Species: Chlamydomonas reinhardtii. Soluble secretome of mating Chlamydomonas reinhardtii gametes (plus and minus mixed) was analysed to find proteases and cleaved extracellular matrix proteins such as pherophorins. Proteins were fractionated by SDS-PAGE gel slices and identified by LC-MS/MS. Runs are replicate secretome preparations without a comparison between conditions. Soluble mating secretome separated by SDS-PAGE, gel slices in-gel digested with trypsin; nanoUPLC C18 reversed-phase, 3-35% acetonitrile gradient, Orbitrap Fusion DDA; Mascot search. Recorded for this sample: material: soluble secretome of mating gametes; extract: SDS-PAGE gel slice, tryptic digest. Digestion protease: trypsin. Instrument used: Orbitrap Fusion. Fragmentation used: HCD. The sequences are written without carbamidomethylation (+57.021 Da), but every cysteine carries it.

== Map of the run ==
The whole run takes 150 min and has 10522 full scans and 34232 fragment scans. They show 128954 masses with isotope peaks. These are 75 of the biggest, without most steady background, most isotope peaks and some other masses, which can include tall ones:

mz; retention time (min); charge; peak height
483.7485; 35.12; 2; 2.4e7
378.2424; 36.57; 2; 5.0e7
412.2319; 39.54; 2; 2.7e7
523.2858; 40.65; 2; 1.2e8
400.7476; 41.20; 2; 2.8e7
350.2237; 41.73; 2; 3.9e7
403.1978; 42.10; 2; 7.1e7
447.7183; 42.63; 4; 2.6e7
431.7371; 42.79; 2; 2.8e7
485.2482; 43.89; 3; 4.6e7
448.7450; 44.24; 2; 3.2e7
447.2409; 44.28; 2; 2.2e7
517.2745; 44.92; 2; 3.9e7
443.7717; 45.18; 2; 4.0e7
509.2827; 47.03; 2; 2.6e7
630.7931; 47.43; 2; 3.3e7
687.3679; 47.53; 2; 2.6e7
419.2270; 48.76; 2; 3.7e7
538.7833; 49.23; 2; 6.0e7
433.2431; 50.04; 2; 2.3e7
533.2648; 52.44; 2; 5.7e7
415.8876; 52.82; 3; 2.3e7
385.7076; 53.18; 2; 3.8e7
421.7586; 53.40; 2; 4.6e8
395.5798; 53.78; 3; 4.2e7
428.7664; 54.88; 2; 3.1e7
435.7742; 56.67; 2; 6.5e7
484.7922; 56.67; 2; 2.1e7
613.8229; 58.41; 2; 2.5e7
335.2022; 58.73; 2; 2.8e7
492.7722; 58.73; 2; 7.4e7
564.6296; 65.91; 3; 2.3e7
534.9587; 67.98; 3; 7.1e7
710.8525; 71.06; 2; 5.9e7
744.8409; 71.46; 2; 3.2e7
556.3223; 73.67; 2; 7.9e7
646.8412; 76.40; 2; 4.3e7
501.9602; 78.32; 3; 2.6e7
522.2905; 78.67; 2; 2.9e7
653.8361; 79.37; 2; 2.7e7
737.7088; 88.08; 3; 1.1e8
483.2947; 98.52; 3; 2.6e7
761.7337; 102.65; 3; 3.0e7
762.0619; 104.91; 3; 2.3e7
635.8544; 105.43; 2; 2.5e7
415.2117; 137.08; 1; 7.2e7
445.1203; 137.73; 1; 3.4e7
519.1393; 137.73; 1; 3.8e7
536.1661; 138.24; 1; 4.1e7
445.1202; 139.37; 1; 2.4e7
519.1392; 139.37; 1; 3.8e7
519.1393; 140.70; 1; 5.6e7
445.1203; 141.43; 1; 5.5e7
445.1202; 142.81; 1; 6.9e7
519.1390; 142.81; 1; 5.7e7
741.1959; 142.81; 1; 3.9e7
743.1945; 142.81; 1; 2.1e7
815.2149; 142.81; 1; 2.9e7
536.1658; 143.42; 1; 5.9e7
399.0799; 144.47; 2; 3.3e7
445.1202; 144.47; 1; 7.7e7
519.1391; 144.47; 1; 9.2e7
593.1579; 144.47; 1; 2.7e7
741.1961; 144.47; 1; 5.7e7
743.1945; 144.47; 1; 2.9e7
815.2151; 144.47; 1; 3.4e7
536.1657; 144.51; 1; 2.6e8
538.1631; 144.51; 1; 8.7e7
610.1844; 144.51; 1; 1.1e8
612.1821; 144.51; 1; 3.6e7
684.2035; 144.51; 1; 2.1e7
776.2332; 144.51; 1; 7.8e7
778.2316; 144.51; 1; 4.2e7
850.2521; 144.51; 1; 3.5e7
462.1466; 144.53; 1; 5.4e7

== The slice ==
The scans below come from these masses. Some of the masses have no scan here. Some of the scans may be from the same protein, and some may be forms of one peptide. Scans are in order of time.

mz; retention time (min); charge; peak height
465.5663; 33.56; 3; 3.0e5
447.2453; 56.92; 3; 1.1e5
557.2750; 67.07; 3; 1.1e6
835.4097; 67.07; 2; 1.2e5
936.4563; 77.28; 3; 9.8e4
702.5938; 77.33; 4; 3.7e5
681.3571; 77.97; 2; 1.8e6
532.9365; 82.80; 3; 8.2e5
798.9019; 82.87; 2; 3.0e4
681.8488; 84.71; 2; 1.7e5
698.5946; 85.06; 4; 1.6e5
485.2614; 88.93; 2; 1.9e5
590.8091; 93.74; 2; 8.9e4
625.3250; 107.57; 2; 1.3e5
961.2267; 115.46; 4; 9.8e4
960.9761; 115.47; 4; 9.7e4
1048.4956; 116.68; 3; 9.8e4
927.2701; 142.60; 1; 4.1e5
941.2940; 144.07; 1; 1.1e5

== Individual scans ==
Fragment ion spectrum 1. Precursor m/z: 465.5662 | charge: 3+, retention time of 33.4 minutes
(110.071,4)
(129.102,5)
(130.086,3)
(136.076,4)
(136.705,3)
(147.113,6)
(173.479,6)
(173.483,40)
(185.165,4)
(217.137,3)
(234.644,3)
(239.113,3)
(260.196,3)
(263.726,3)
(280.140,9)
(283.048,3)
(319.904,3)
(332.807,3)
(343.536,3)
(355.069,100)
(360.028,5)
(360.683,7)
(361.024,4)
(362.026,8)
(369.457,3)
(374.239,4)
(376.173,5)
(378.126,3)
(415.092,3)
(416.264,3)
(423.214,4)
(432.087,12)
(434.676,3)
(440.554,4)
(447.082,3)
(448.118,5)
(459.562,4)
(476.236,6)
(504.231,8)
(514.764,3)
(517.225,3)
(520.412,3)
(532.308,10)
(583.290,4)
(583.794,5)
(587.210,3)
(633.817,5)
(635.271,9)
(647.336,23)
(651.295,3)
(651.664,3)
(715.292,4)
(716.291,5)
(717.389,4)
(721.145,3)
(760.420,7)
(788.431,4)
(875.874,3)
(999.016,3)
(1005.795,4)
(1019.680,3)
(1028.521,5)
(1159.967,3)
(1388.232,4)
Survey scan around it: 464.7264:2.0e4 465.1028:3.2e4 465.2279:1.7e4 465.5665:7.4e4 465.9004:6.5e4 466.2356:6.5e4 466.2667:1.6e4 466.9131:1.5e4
ID: GATHHMIN[+0.9840]GTNLK
Certainty: 0.99
Could also be: n/a
Protein: Phosphoglycerate dehydrogenase (CHLRE_07g344400v5, A0A2K3DKV5)
What each peak is:
147.113: y1
260.196: y2
374.239: y3
532.308: y5
647.336: y6
760.420: y7
1028.521: y9
514.764: y9^2
583.290: y10^2
633.817: y11^2
504.231: b5
635.271: b6
129.102: y1-H2O
130.086: y1-NH3
476.236: a5
459.562: precursor-H2O^3
376.173: int. THH
110.071: imm. H
583.794: y10^2 isotope

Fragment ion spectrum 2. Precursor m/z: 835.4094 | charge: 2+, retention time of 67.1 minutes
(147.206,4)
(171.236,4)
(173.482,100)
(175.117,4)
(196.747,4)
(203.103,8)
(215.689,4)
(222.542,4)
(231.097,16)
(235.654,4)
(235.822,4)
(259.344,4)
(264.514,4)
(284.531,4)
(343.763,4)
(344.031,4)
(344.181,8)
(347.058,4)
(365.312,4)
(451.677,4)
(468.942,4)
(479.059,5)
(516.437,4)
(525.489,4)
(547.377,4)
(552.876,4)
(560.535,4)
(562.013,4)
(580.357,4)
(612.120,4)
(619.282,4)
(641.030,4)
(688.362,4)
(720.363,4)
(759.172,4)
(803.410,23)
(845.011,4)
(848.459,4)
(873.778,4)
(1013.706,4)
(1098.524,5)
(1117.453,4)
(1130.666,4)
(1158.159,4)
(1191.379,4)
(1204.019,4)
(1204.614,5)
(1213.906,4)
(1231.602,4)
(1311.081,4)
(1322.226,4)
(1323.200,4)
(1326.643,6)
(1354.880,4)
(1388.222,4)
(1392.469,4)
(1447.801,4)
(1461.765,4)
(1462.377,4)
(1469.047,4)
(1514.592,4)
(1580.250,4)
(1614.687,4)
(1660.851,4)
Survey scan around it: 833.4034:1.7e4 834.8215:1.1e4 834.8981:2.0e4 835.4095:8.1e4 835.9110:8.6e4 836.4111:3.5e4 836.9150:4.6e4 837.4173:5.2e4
ID: TEIIDGEALRDM[+15.9949]YK
Certainty: 0.60
Could also be: n/a
Protein: Phosphoglycerate dehydrogenase (CHLRE_07g344400v5, A0A2K3DKV5), if the peptide is right
What each peak is:
1098.524: y9
1326.643: y11
720.363: y12^2
231.097: b2
344.181: b3
848.459: y7-CH4SO
688.362: y12-CH4SO^2
203.103: a2
803.410: precursor-CH4SO^2

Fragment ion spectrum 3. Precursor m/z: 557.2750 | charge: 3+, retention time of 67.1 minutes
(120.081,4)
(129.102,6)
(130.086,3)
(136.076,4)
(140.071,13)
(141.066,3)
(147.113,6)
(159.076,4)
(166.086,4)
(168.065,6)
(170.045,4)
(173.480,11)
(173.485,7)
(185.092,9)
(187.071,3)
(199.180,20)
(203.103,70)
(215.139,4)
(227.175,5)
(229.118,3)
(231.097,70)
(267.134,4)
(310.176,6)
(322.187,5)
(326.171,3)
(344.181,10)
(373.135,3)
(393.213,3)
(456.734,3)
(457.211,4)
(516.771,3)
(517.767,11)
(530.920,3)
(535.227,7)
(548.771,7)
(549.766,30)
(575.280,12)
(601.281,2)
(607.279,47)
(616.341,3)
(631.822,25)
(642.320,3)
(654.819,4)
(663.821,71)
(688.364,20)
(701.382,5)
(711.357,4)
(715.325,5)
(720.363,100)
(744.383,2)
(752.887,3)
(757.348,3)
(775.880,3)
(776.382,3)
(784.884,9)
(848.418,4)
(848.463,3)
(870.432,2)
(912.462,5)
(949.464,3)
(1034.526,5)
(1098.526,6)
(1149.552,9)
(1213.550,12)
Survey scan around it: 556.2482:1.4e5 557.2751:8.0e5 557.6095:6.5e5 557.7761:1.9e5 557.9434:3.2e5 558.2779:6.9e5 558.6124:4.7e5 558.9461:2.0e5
ID: TEIIDGEALRDM[+15.9949]YK
Certainty: 0.99
Could also be: n/a
Protein: Phosphoglycerate dehydrogenase (CHLRE_07g344400v5, A0A2K3DKV5)
What each peak is:
147.113: y1
310.176: y2
457.211: y3
912.462: y7
456.734: y7^2
1098.526: y9
549.766: y9^2
1213.550: y10
607.279: y10^2
663.821: y11^2
720.363: y12^2
784.884: y13^2
231.097: b2
344.181: b3
129.102: y1-H2O
130.086: y1-NH3
393.213: y3-CH4SO
848.463: y7-CH4SO
1034.526: y9-CH4SO
517.767: y9-CH4SO^2
1149.552: y10-CH4SO
575.280: y10-CH4SO^2
631.822: y11-CH4SO^2
654.819: y11-H2O^2
688.364: y12-CH4SO^2
711.357: y12-H2O^2
752.887: y13-CH4SO^2
775.880: y13-H2O^2
326.171: b3-H2O
203.103: a2
159.076: int. GE-CO
187.071: int. GE
199.180: int. II-CO
227.175: int. II
229.118: int. ID
373.135: int. DGEA
136.076: imm. Y
776.382: y13-H2O^2 isotope

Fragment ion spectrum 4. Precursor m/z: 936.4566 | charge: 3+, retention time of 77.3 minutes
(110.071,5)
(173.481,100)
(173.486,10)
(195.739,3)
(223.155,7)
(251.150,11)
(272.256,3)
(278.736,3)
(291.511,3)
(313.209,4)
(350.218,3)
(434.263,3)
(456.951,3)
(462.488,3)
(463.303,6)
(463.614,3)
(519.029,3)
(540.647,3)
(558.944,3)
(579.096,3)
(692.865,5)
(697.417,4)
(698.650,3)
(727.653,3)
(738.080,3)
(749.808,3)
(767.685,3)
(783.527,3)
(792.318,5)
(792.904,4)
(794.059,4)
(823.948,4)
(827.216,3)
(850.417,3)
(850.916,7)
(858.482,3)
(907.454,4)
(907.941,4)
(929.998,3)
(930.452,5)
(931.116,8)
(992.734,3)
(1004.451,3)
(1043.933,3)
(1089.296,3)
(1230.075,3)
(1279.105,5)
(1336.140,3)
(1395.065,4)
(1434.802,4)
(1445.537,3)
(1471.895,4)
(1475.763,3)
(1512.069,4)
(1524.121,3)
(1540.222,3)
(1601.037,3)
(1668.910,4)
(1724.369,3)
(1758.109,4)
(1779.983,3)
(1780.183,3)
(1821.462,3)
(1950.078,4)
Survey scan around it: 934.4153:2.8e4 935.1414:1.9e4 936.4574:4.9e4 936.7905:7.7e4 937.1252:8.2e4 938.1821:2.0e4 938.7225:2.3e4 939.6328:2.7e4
ID: HLVIPHLGASTEEAEDNSAAM[+15.9949]AAETVK
Certainty: 0.90
Could also be: n/a
Protein: Phosphoglycerate dehydrogenase (CHLRE_07g344400v5, A0A2K3DKV5)
What each peak is:
907.454: y9
1279.105: y25^2
251.150: b2
350.218: b3
463.303: b4
697.417: b6
434.263: b8^2
692.865: b13^2
792.904: b15^2
850.417: b16^2
223.155: a2
930.452: precursor-H2O^3
110.071: imm. H

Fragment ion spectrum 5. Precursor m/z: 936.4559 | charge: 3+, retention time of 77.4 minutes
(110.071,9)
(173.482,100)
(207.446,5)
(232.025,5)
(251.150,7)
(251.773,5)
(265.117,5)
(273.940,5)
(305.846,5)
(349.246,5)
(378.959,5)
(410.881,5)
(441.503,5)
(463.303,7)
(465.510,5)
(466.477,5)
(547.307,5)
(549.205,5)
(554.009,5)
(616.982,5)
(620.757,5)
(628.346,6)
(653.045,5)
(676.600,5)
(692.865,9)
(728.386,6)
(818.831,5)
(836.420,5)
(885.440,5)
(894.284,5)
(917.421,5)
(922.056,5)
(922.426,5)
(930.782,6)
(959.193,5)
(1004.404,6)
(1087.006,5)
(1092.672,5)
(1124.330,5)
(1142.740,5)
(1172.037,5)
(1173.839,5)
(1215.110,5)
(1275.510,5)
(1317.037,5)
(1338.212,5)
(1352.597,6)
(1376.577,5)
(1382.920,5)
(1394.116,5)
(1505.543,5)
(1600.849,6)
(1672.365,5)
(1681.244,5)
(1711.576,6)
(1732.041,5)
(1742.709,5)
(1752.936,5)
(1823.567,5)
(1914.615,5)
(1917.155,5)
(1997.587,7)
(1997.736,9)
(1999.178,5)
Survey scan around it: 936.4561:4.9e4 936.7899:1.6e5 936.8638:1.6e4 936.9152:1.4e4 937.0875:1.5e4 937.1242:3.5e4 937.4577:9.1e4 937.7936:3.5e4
Same precursor as scan 4 and at about the same time. The peaks in common include that scan's b2, b4 and b13^2.
ID: HLVIPHLGASTEEAEDNSAAM[+15.9949]AAETVK
Certainty: 0.90
Could also be: n/a
Protein: Phosphoglycerate dehydrogenase (CHLRE_07g344400v5, A0A2K3DKV5)
What each peak is:
547.307: y5
836.420: y8
1352.597: y13
251.150: b2
463.303: b4
628.346: b12^2
692.865: b13^2
728.386: b14^2
1087.006: b21-NH3^2
930.782: precursor-NH3^3
110.071: imm. H

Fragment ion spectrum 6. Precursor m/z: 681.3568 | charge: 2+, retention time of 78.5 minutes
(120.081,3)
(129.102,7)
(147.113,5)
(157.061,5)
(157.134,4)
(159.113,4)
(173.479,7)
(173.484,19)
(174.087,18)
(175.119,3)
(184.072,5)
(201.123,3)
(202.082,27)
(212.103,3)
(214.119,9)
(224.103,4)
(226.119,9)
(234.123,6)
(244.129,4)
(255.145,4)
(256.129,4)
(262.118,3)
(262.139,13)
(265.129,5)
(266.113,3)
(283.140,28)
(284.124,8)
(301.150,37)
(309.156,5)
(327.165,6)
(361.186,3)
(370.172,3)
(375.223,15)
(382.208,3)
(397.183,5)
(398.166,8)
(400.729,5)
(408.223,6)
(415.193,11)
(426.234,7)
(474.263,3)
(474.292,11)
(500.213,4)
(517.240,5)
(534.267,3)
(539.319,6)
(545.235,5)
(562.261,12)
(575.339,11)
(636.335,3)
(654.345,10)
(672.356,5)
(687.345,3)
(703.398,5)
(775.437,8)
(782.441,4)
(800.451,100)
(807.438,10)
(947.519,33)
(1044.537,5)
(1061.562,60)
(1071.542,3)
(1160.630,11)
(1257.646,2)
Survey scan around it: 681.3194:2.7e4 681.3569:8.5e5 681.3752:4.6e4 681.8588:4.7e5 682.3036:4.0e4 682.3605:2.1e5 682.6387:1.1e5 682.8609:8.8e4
ID: NSVNFPQTVLDK
Certainty: 0.99
Could also be: n/a
Protein: Phosphoglycerate dehydrogenase (CHLRE_07g344400v5, A0A2K3DKV5)
What each peak is:
147.113: y1
262.139: y2
375.223: y3
474.292: y4
575.339: y5
703.398: y6
800.451: y7
400.729: y7^2
947.519: y8
474.263: y8^2
1061.562: y9
1160.630: y10
202.082: b2
301.150: b3
415.193: b4
562.261: b5
129.102: y1-H2O
244.129: y2-H2O
782.441: y7-H2O
1044.537: y9-NH3
184.072: b2-H2O
283.140: b3-H2O
284.124: b3-NH3
397.183: b4-H2O
398.166: b4-NH3
545.235: b5-NH3
174.087: a2
534.267: a5
672.356: precursor-H2O^2
201.123: int. TV
214.119: int. VN
226.119: int. PQ
234.123: int. NF-CO
262.118: int. NF
309.156: int. PQT-H2O
327.165: int. PQT
361.186: int. VNF
426.234: int. PQTV
539.319: int. PQTVL
654.345: int. PQTVLD
120.081: imm. F

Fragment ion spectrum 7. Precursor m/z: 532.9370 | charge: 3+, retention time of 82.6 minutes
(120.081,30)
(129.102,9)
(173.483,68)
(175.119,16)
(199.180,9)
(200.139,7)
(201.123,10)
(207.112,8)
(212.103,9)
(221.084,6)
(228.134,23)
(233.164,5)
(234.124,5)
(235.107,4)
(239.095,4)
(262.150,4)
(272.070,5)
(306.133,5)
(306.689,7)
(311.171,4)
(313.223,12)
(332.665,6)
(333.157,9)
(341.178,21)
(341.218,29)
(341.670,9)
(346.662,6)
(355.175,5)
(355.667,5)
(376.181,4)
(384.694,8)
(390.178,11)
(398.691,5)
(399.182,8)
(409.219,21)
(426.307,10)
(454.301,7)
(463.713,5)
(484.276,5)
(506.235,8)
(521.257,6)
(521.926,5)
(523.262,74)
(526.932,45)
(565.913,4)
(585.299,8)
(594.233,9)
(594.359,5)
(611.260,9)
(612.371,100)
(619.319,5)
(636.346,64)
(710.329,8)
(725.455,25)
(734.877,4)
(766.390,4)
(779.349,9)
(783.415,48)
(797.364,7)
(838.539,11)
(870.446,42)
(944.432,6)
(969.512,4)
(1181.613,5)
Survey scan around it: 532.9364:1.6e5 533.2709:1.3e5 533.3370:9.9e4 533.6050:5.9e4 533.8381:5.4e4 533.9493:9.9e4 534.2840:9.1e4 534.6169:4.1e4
ID: QCKPNVSFLNFSR
Certainty: 0.99
Could also be: n/a
Protein: Phosphoglycerate dehydrogenase (CHLRE_07g344400v5, A0A2K3DKV5)
What each peak is:
175.119: y1
262.150: y2
409.219: y3
523.262: y4
636.346: y5
783.415: y6
870.446: y7
969.512: y8
734.877: y12^2
506.235: y4-NH3
619.319: y5-NH3
766.390: y6-NH3
272.070: b2-NH3
399.182: b3-H2O
611.260: b5-NH3
306.133: b5-NH3^2
710.329: b6-NH3
355.175: b6-H2O^2
355.667: b6-NH3^2
797.364: b7-NH3
398.691: b7-H2O^2
944.432: b8-NH3
526.932: precursor-H2O^3
200.139: int. LN-CO
207.112: int. SF-CO
212.103: int. PN
228.134: int. LN
235.107: int. SF
311.171: int. PNV
120.081: imm. F

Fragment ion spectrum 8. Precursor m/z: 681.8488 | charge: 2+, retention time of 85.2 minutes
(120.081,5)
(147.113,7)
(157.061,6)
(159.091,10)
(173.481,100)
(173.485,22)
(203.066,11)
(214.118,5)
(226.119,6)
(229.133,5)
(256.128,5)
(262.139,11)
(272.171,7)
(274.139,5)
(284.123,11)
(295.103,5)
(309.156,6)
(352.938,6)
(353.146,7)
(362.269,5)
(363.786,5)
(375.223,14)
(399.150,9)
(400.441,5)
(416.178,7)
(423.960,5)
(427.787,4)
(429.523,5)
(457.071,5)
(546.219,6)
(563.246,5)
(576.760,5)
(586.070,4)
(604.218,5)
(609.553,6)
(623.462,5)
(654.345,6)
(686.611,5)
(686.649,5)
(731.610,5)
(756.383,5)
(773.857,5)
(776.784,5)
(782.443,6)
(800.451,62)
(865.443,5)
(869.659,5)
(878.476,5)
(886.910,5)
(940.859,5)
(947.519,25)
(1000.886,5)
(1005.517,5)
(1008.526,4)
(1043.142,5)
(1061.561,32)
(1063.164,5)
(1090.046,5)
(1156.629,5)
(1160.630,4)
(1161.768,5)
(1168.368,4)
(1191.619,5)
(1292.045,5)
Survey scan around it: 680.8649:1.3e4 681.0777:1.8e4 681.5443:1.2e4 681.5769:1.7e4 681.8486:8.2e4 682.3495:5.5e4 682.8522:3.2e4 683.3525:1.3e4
Relative to scan 6, this peptide measures about 0.98 Da heavier. Recurring here: scan 6's y1, y2, y3, y7, y8, y9 and y10. Shifted by that mass: that scan's b2 to 203.066, b4 to 416.178, b5 to 563.246.
ID: N[+0.9840]SVNFPQTVLDK
Certainty: 0.95
Could also be: n/a
Protein: Phosphoglycerate dehydrogenase (CHLRE_07g344400v5, A0A2K3DKV5)
What each peak is:
147.113: y1
262.139: y2
375.223: y3
800.451: y7
947.519: y8
1061.561: y9
1160.630: y10
203.066: b2
416.178: b4
563.246: b5
782.443: y7-H2O
284.123: b3-H2O
399.150: b4-NH3
546.219: b5-NH3
274.139: a3
654.345: int. PQTVLD
120.081: imm. F

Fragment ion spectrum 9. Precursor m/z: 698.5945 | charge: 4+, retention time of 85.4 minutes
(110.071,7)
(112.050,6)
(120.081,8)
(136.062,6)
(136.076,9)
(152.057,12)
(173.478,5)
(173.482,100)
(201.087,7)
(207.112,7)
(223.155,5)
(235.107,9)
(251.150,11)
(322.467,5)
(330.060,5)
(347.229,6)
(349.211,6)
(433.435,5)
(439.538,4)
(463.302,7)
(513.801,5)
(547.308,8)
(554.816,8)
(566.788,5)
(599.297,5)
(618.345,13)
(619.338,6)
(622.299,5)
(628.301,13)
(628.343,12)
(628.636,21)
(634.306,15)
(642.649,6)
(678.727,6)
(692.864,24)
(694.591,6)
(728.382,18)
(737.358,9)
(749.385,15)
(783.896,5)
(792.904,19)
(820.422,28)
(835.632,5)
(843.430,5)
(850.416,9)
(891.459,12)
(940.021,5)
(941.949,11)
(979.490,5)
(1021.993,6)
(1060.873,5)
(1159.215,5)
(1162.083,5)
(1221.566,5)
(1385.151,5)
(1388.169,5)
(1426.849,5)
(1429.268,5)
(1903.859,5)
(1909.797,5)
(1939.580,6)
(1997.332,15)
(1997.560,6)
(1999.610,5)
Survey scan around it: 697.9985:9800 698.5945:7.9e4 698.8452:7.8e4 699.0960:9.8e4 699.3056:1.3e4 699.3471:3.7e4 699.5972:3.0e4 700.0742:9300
Relative to scan 5, the neutral mass is about 16.00 Da lighter. The peaks in common include that scan's b2, b4, b12^2, b13^2, b14^2 and y5. Moved by the same mass: that scan's y8 to 820.422.
ID: HLVIPHLGASTEEAEDNSAAMAAETVK
Certainty: 0.99
Could also be: n/a
Protein: Phosphoglycerate dehydrogenase (CHLRE_07g344400v5, A0A2K3DKV5)
What each peak is:
347.229: y3
547.308: y5
618.345: y6
749.385: y7
820.422: y8
891.459: y9
1221.566: y24^2
251.150: b2
463.302: b4
349.211: b6^2
628.343: b12^2
692.864: b13^2
728.382: b14^2
792.904: b15^2
850.416: b16^2
634.306: b18^3
1021.993: b20^2
554.816: b11-H2O^2
619.338: b12-H2O^2
783.896: b15-H2O^2
941.949: b18-H2O^2
223.155: a2
201.087: int. EA
110.071: imm. H

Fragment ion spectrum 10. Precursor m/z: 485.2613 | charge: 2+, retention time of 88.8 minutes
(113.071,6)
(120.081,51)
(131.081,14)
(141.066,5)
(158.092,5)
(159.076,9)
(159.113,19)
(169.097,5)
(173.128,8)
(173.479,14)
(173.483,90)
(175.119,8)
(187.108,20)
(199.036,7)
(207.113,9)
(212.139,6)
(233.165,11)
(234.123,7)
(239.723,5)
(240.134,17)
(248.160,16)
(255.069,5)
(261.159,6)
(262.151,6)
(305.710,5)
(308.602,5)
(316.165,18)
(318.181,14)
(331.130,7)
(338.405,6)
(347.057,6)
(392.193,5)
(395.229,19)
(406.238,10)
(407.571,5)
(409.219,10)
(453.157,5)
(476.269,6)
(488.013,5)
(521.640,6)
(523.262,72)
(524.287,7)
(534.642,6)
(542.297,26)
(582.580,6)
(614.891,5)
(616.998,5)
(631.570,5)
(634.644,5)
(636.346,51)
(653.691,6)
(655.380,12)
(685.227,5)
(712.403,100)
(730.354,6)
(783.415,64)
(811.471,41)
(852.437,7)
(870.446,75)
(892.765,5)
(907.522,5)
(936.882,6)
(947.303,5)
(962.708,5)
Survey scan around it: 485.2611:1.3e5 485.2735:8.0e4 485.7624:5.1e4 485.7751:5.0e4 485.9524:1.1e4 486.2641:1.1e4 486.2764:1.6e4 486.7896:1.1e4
Against scan 7, this peptide measures about 627.28 Da lighter. Recurring here: that scan's y1, y2, y3, y4, y5, y6 and y7.
ID: VSFLNFSR
Certainty: 0.99
Could also be: n/a
Protein: Phosphoglycerate dehydrogenase (CHLRE_07g344400v5, A0A2K3DKV5)
What each peak is:
175.119: y1
262.151: y2
409.219: y3
523.262: y4
636.346: y5
783.415: y6
870.446: y7
187.108: b2
158.092: y1-NH3
392.193: y3-NH3
852.437: y7-H2O
169.097: b2-H2O
316.165: b3-H2O
159.113: a2
233.165: int. FL-CO
261.159: int. FL
120.081: imm. F

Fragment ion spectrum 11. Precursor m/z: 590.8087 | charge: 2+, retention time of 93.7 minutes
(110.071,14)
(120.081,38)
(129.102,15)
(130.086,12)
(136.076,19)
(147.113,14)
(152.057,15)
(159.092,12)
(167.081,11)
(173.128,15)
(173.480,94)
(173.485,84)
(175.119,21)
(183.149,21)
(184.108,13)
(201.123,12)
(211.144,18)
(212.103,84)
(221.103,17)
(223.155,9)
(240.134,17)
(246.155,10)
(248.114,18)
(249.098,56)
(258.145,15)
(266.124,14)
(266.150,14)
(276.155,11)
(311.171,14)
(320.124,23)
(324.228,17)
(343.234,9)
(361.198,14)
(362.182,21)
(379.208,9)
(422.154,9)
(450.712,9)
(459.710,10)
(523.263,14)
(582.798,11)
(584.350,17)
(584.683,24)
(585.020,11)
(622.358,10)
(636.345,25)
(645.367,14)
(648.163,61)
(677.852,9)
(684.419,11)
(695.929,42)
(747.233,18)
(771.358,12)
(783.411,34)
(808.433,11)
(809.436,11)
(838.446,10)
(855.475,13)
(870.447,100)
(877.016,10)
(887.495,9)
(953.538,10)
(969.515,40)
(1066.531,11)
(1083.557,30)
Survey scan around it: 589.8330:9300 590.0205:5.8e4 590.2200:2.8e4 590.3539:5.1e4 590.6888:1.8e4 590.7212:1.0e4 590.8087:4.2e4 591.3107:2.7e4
Relative to scan 10, this peptide measures about 211.09 Da heavier. The peaks in common include scan 10's y1, y4, y5, y6 and y7.
ID: PNVSFLNFSR
Certainty: 0.99
Could also be: n/a
Protein: Phosphoglycerate dehydrogenase (CHLRE_07g344400v5, A0A2K3DKV5)
What each peak is:
175.119: y1
523.263: y4
636.345: y5
783.411: y6
870.447: y7
969.515: y8
1083.557: y9
212.103: b2
311.171: b3
1066.531: y9-NH3
184.108: a2
120.081: imm. F

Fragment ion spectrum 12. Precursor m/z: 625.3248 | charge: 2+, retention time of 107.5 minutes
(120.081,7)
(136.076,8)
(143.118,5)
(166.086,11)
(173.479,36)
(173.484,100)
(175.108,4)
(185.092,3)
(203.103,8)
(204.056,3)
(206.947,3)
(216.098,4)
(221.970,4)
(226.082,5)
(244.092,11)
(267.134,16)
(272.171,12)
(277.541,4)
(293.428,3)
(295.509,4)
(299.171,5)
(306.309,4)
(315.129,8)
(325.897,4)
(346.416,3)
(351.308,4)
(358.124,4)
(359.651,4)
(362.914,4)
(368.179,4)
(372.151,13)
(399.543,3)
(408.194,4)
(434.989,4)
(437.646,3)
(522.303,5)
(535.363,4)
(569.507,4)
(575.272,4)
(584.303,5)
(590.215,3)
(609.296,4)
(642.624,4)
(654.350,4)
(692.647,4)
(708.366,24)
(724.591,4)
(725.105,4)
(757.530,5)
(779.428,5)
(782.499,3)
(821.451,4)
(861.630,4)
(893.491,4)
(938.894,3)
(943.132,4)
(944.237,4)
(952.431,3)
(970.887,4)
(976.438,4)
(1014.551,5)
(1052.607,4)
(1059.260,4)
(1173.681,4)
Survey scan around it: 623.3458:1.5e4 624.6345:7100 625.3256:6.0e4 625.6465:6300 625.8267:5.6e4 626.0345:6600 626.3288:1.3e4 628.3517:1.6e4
ID: NEAGVLGQITTF
Certainty: 0.99
Could also be: n/a
Protein: Phosphoglycerate dehydrogenase (CHLRE_07g344400v5, A0A2K3DKV5)
What each peak is:
166.086: y1
267.134: y2
368.179: y3
779.428: y7
244.092: b2
315.129: b3
372.151: b4
584.303: b6
226.082: b2-H2O
216.098: a2
120.081: imm. F

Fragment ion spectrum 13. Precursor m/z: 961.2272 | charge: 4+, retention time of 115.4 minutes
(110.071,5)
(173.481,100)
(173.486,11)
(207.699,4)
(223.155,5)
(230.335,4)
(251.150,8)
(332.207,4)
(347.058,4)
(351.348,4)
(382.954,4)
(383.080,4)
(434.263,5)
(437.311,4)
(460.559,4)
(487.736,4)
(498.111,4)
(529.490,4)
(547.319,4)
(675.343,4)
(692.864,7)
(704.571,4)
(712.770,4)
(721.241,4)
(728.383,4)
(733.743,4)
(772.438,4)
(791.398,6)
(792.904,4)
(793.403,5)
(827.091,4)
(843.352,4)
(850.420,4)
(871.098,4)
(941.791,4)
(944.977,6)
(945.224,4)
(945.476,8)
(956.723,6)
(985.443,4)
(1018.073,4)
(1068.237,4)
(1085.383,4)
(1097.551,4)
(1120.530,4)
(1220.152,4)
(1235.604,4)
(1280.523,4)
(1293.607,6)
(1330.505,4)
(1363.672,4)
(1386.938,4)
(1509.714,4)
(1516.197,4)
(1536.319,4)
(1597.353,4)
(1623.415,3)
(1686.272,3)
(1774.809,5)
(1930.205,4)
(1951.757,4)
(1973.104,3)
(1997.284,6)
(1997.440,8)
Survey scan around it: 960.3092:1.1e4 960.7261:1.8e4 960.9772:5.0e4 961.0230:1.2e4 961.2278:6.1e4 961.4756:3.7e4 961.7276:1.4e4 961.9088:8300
ID: HLVIPHLGASTEEAEDNSAAM[+15.9949]AAETVKDFLETGTIR with an M+2 precursor
Certainty: 0.60
Could also be: n/a
Protein: Phosphoglycerate dehydrogenase (CHLRE_07g344400v5, A0A2K3DKV5), if the peptide is right
What each peak is:
547.319: y5
251.150: b2
434.263: b8^2
692.864: b13^2
728.383: b14^2
792.904: b15^2
850.420: b16^2
332.207: b3-H2O
223.155: a2
110.071: imm. H
793.403: b15^2 isotope

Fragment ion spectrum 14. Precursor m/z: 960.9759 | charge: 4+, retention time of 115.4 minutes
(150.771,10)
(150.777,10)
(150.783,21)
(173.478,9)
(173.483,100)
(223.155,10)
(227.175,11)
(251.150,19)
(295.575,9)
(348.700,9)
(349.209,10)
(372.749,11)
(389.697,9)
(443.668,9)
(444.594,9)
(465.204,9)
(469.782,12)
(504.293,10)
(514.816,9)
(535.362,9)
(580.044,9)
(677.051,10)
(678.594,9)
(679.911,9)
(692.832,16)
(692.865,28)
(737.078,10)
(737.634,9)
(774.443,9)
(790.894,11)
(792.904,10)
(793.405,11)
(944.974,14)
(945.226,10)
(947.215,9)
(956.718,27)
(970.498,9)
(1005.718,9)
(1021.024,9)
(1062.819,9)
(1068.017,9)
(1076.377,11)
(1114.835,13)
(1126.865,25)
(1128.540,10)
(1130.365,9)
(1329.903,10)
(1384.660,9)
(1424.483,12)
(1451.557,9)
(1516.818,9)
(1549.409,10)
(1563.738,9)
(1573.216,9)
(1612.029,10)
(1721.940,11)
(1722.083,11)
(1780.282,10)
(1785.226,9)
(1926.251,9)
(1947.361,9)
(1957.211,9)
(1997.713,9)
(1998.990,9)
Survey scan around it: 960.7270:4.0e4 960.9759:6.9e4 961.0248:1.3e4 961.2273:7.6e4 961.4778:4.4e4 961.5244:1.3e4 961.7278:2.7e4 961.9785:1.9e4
ID: HLVIPHLGASTEEAEDNSAAM[+15.9949]AAETVKDFLETGTIR with an M+1 precursor
Certainty: 0.60
Could also be: n/a
Protein: Phosphoglycerate dehydrogenase (CHLRE_07g344400v5, A0A2K3DKV5), if the peptide is right
What each peak is:
970.498: y18^2
1128.540: y21^2
251.150: b2
349.209: b6^2
469.782: b9^2
692.865: b13^2
792.904: b15^2
1563.738: y30-NH3^2
504.293: b10-H2O^2
223.155: a2
793.405: b15^2 isotope

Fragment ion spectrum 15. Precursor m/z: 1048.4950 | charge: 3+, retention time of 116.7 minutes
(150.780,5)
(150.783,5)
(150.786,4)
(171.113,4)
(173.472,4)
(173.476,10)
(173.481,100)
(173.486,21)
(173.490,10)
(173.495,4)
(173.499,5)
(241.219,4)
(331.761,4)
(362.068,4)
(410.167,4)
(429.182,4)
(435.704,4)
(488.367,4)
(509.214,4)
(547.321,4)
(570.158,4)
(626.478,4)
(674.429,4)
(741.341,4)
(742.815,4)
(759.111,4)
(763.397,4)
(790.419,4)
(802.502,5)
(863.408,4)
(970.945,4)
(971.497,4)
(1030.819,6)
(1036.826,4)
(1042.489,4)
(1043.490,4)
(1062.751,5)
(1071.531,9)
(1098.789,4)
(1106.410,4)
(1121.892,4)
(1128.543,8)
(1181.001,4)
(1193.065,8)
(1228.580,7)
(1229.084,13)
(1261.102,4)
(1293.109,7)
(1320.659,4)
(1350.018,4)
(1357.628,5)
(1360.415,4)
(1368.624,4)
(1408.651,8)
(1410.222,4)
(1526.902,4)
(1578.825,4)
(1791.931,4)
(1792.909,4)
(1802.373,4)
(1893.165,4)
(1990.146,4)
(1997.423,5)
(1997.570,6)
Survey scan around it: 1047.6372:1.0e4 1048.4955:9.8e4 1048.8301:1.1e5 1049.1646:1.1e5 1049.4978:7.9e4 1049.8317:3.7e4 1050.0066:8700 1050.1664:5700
ID: LGASTEEAEDNSAAM[+15.9949]AAETVKDFLETGTIR
Certainty: 0.90
Could also be: n/a
Protein: Phosphoglycerate dehydrogenase (CHLRE_07g344400v5, A0A2K3DKV5)
What each peak is:
547.321: y5
790.419: y14^2
1128.543: y21^2
1193.065: y22^2
1228.580: y23^2
1293.109: y24^2
1357.628: y25^2
171.113: b2
1261.102: y24-CH4SO^2
741.341: b8-H2O
1042.489: precursor-H2O^3
1229.084: y23^2 isotope

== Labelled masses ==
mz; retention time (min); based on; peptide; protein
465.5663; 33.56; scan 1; GATHHMIN[+0.9840]GTNLK; Phosphoglycerate dehydrogenase (A0A2K3DKV5)
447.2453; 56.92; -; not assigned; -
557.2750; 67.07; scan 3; TEIIDGEALRDM[+15.9949]YK; Phosphoglycerate dehydrogenase (A0A2K3DKV5)
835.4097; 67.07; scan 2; TEIIDGEALRDM[+15.9949]YK (uncertain); Phosphoglycerate dehydrogenase (A0A2K3DKV5), if the peptide is right
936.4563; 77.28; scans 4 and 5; HLVIPHLGASTEEAEDNSAAM[+15.9949]AAETVK; Phosphoglycerate dehydrogenase (A0A2K3DKV5)
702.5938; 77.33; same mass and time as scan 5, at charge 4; HLVIPHLGASTEEAEDNSAAM[+15.9949]AAETVK; Phosphoglycerate dehydrogenase (A0A2K3DKV5)
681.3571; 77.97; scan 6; NSVNFPQTVLDK; Phosphoglycerate dehydrogenase (A0A2K3DKV5)
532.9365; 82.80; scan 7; QCKPNVSFLNFSR; Phosphoglycerate dehydrogenase (A0A2K3DKV5)
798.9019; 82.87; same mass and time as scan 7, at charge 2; QCKPNVSFLNFSR; Phosphoglycerate dehydrogenase (A0A2K3DKV5)
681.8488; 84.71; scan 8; N[+0.9840]SVNFPQTVLDK; Phosphoglycerate dehydrogenase (A0A2K3DKV5)
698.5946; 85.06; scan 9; HLVIPHLGASTEEAEDNSAAMAAETVK; Phosphoglycerate dehydrogenase (A0A2K3DKV5)
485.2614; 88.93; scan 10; VSFLNFSR; Phosphoglycerate dehydrogenase (A0A2K3DKV5)
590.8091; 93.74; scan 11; PNVSFLNFSR; Phosphoglycerate dehydrogenase (A0A2K3DKV5)
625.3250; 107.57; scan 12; NEAGVLGQITTF; Phosphoglycerate dehydrogenase (A0A2K3DKV5)
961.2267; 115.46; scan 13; HLVIPHLGASTEEAEDNSAAM[+15.9949]AAETVKDFLETGTIR with an M+2 precursor (uncertain); Phosphoglycerate dehydrogenase (A0A2K3DKV5), if the peptide is right
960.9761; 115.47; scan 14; HLVIPHLGASTEEAEDNSAAM[+15.9949]AAETVKDFLETGTIR with an M+1 precursor (uncertain); Phosphoglycerate dehydrogenase (A0A2K3DKV5), if the peptide is right
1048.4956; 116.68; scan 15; LGASTEEAEDNSAAM[+15.9949]AAETVKDFLETGTIR; Phosphoglycerate dehydrogenase (A0A2K3DKV5)
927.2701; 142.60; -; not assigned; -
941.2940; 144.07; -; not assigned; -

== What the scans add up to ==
- Scans 1, 3, 4, 5, 6, 7, 8, 9, 10, 11, 12 and 15: 9 peptides of Phosphoglycerate dehydrogenase (CHLRE_07g344400v5, A0A2K3DKV5). These scans cover residues 299-338, 361-408 and 423-434 of its 509 residues. Scans 2, 13 and 14 may belong here too.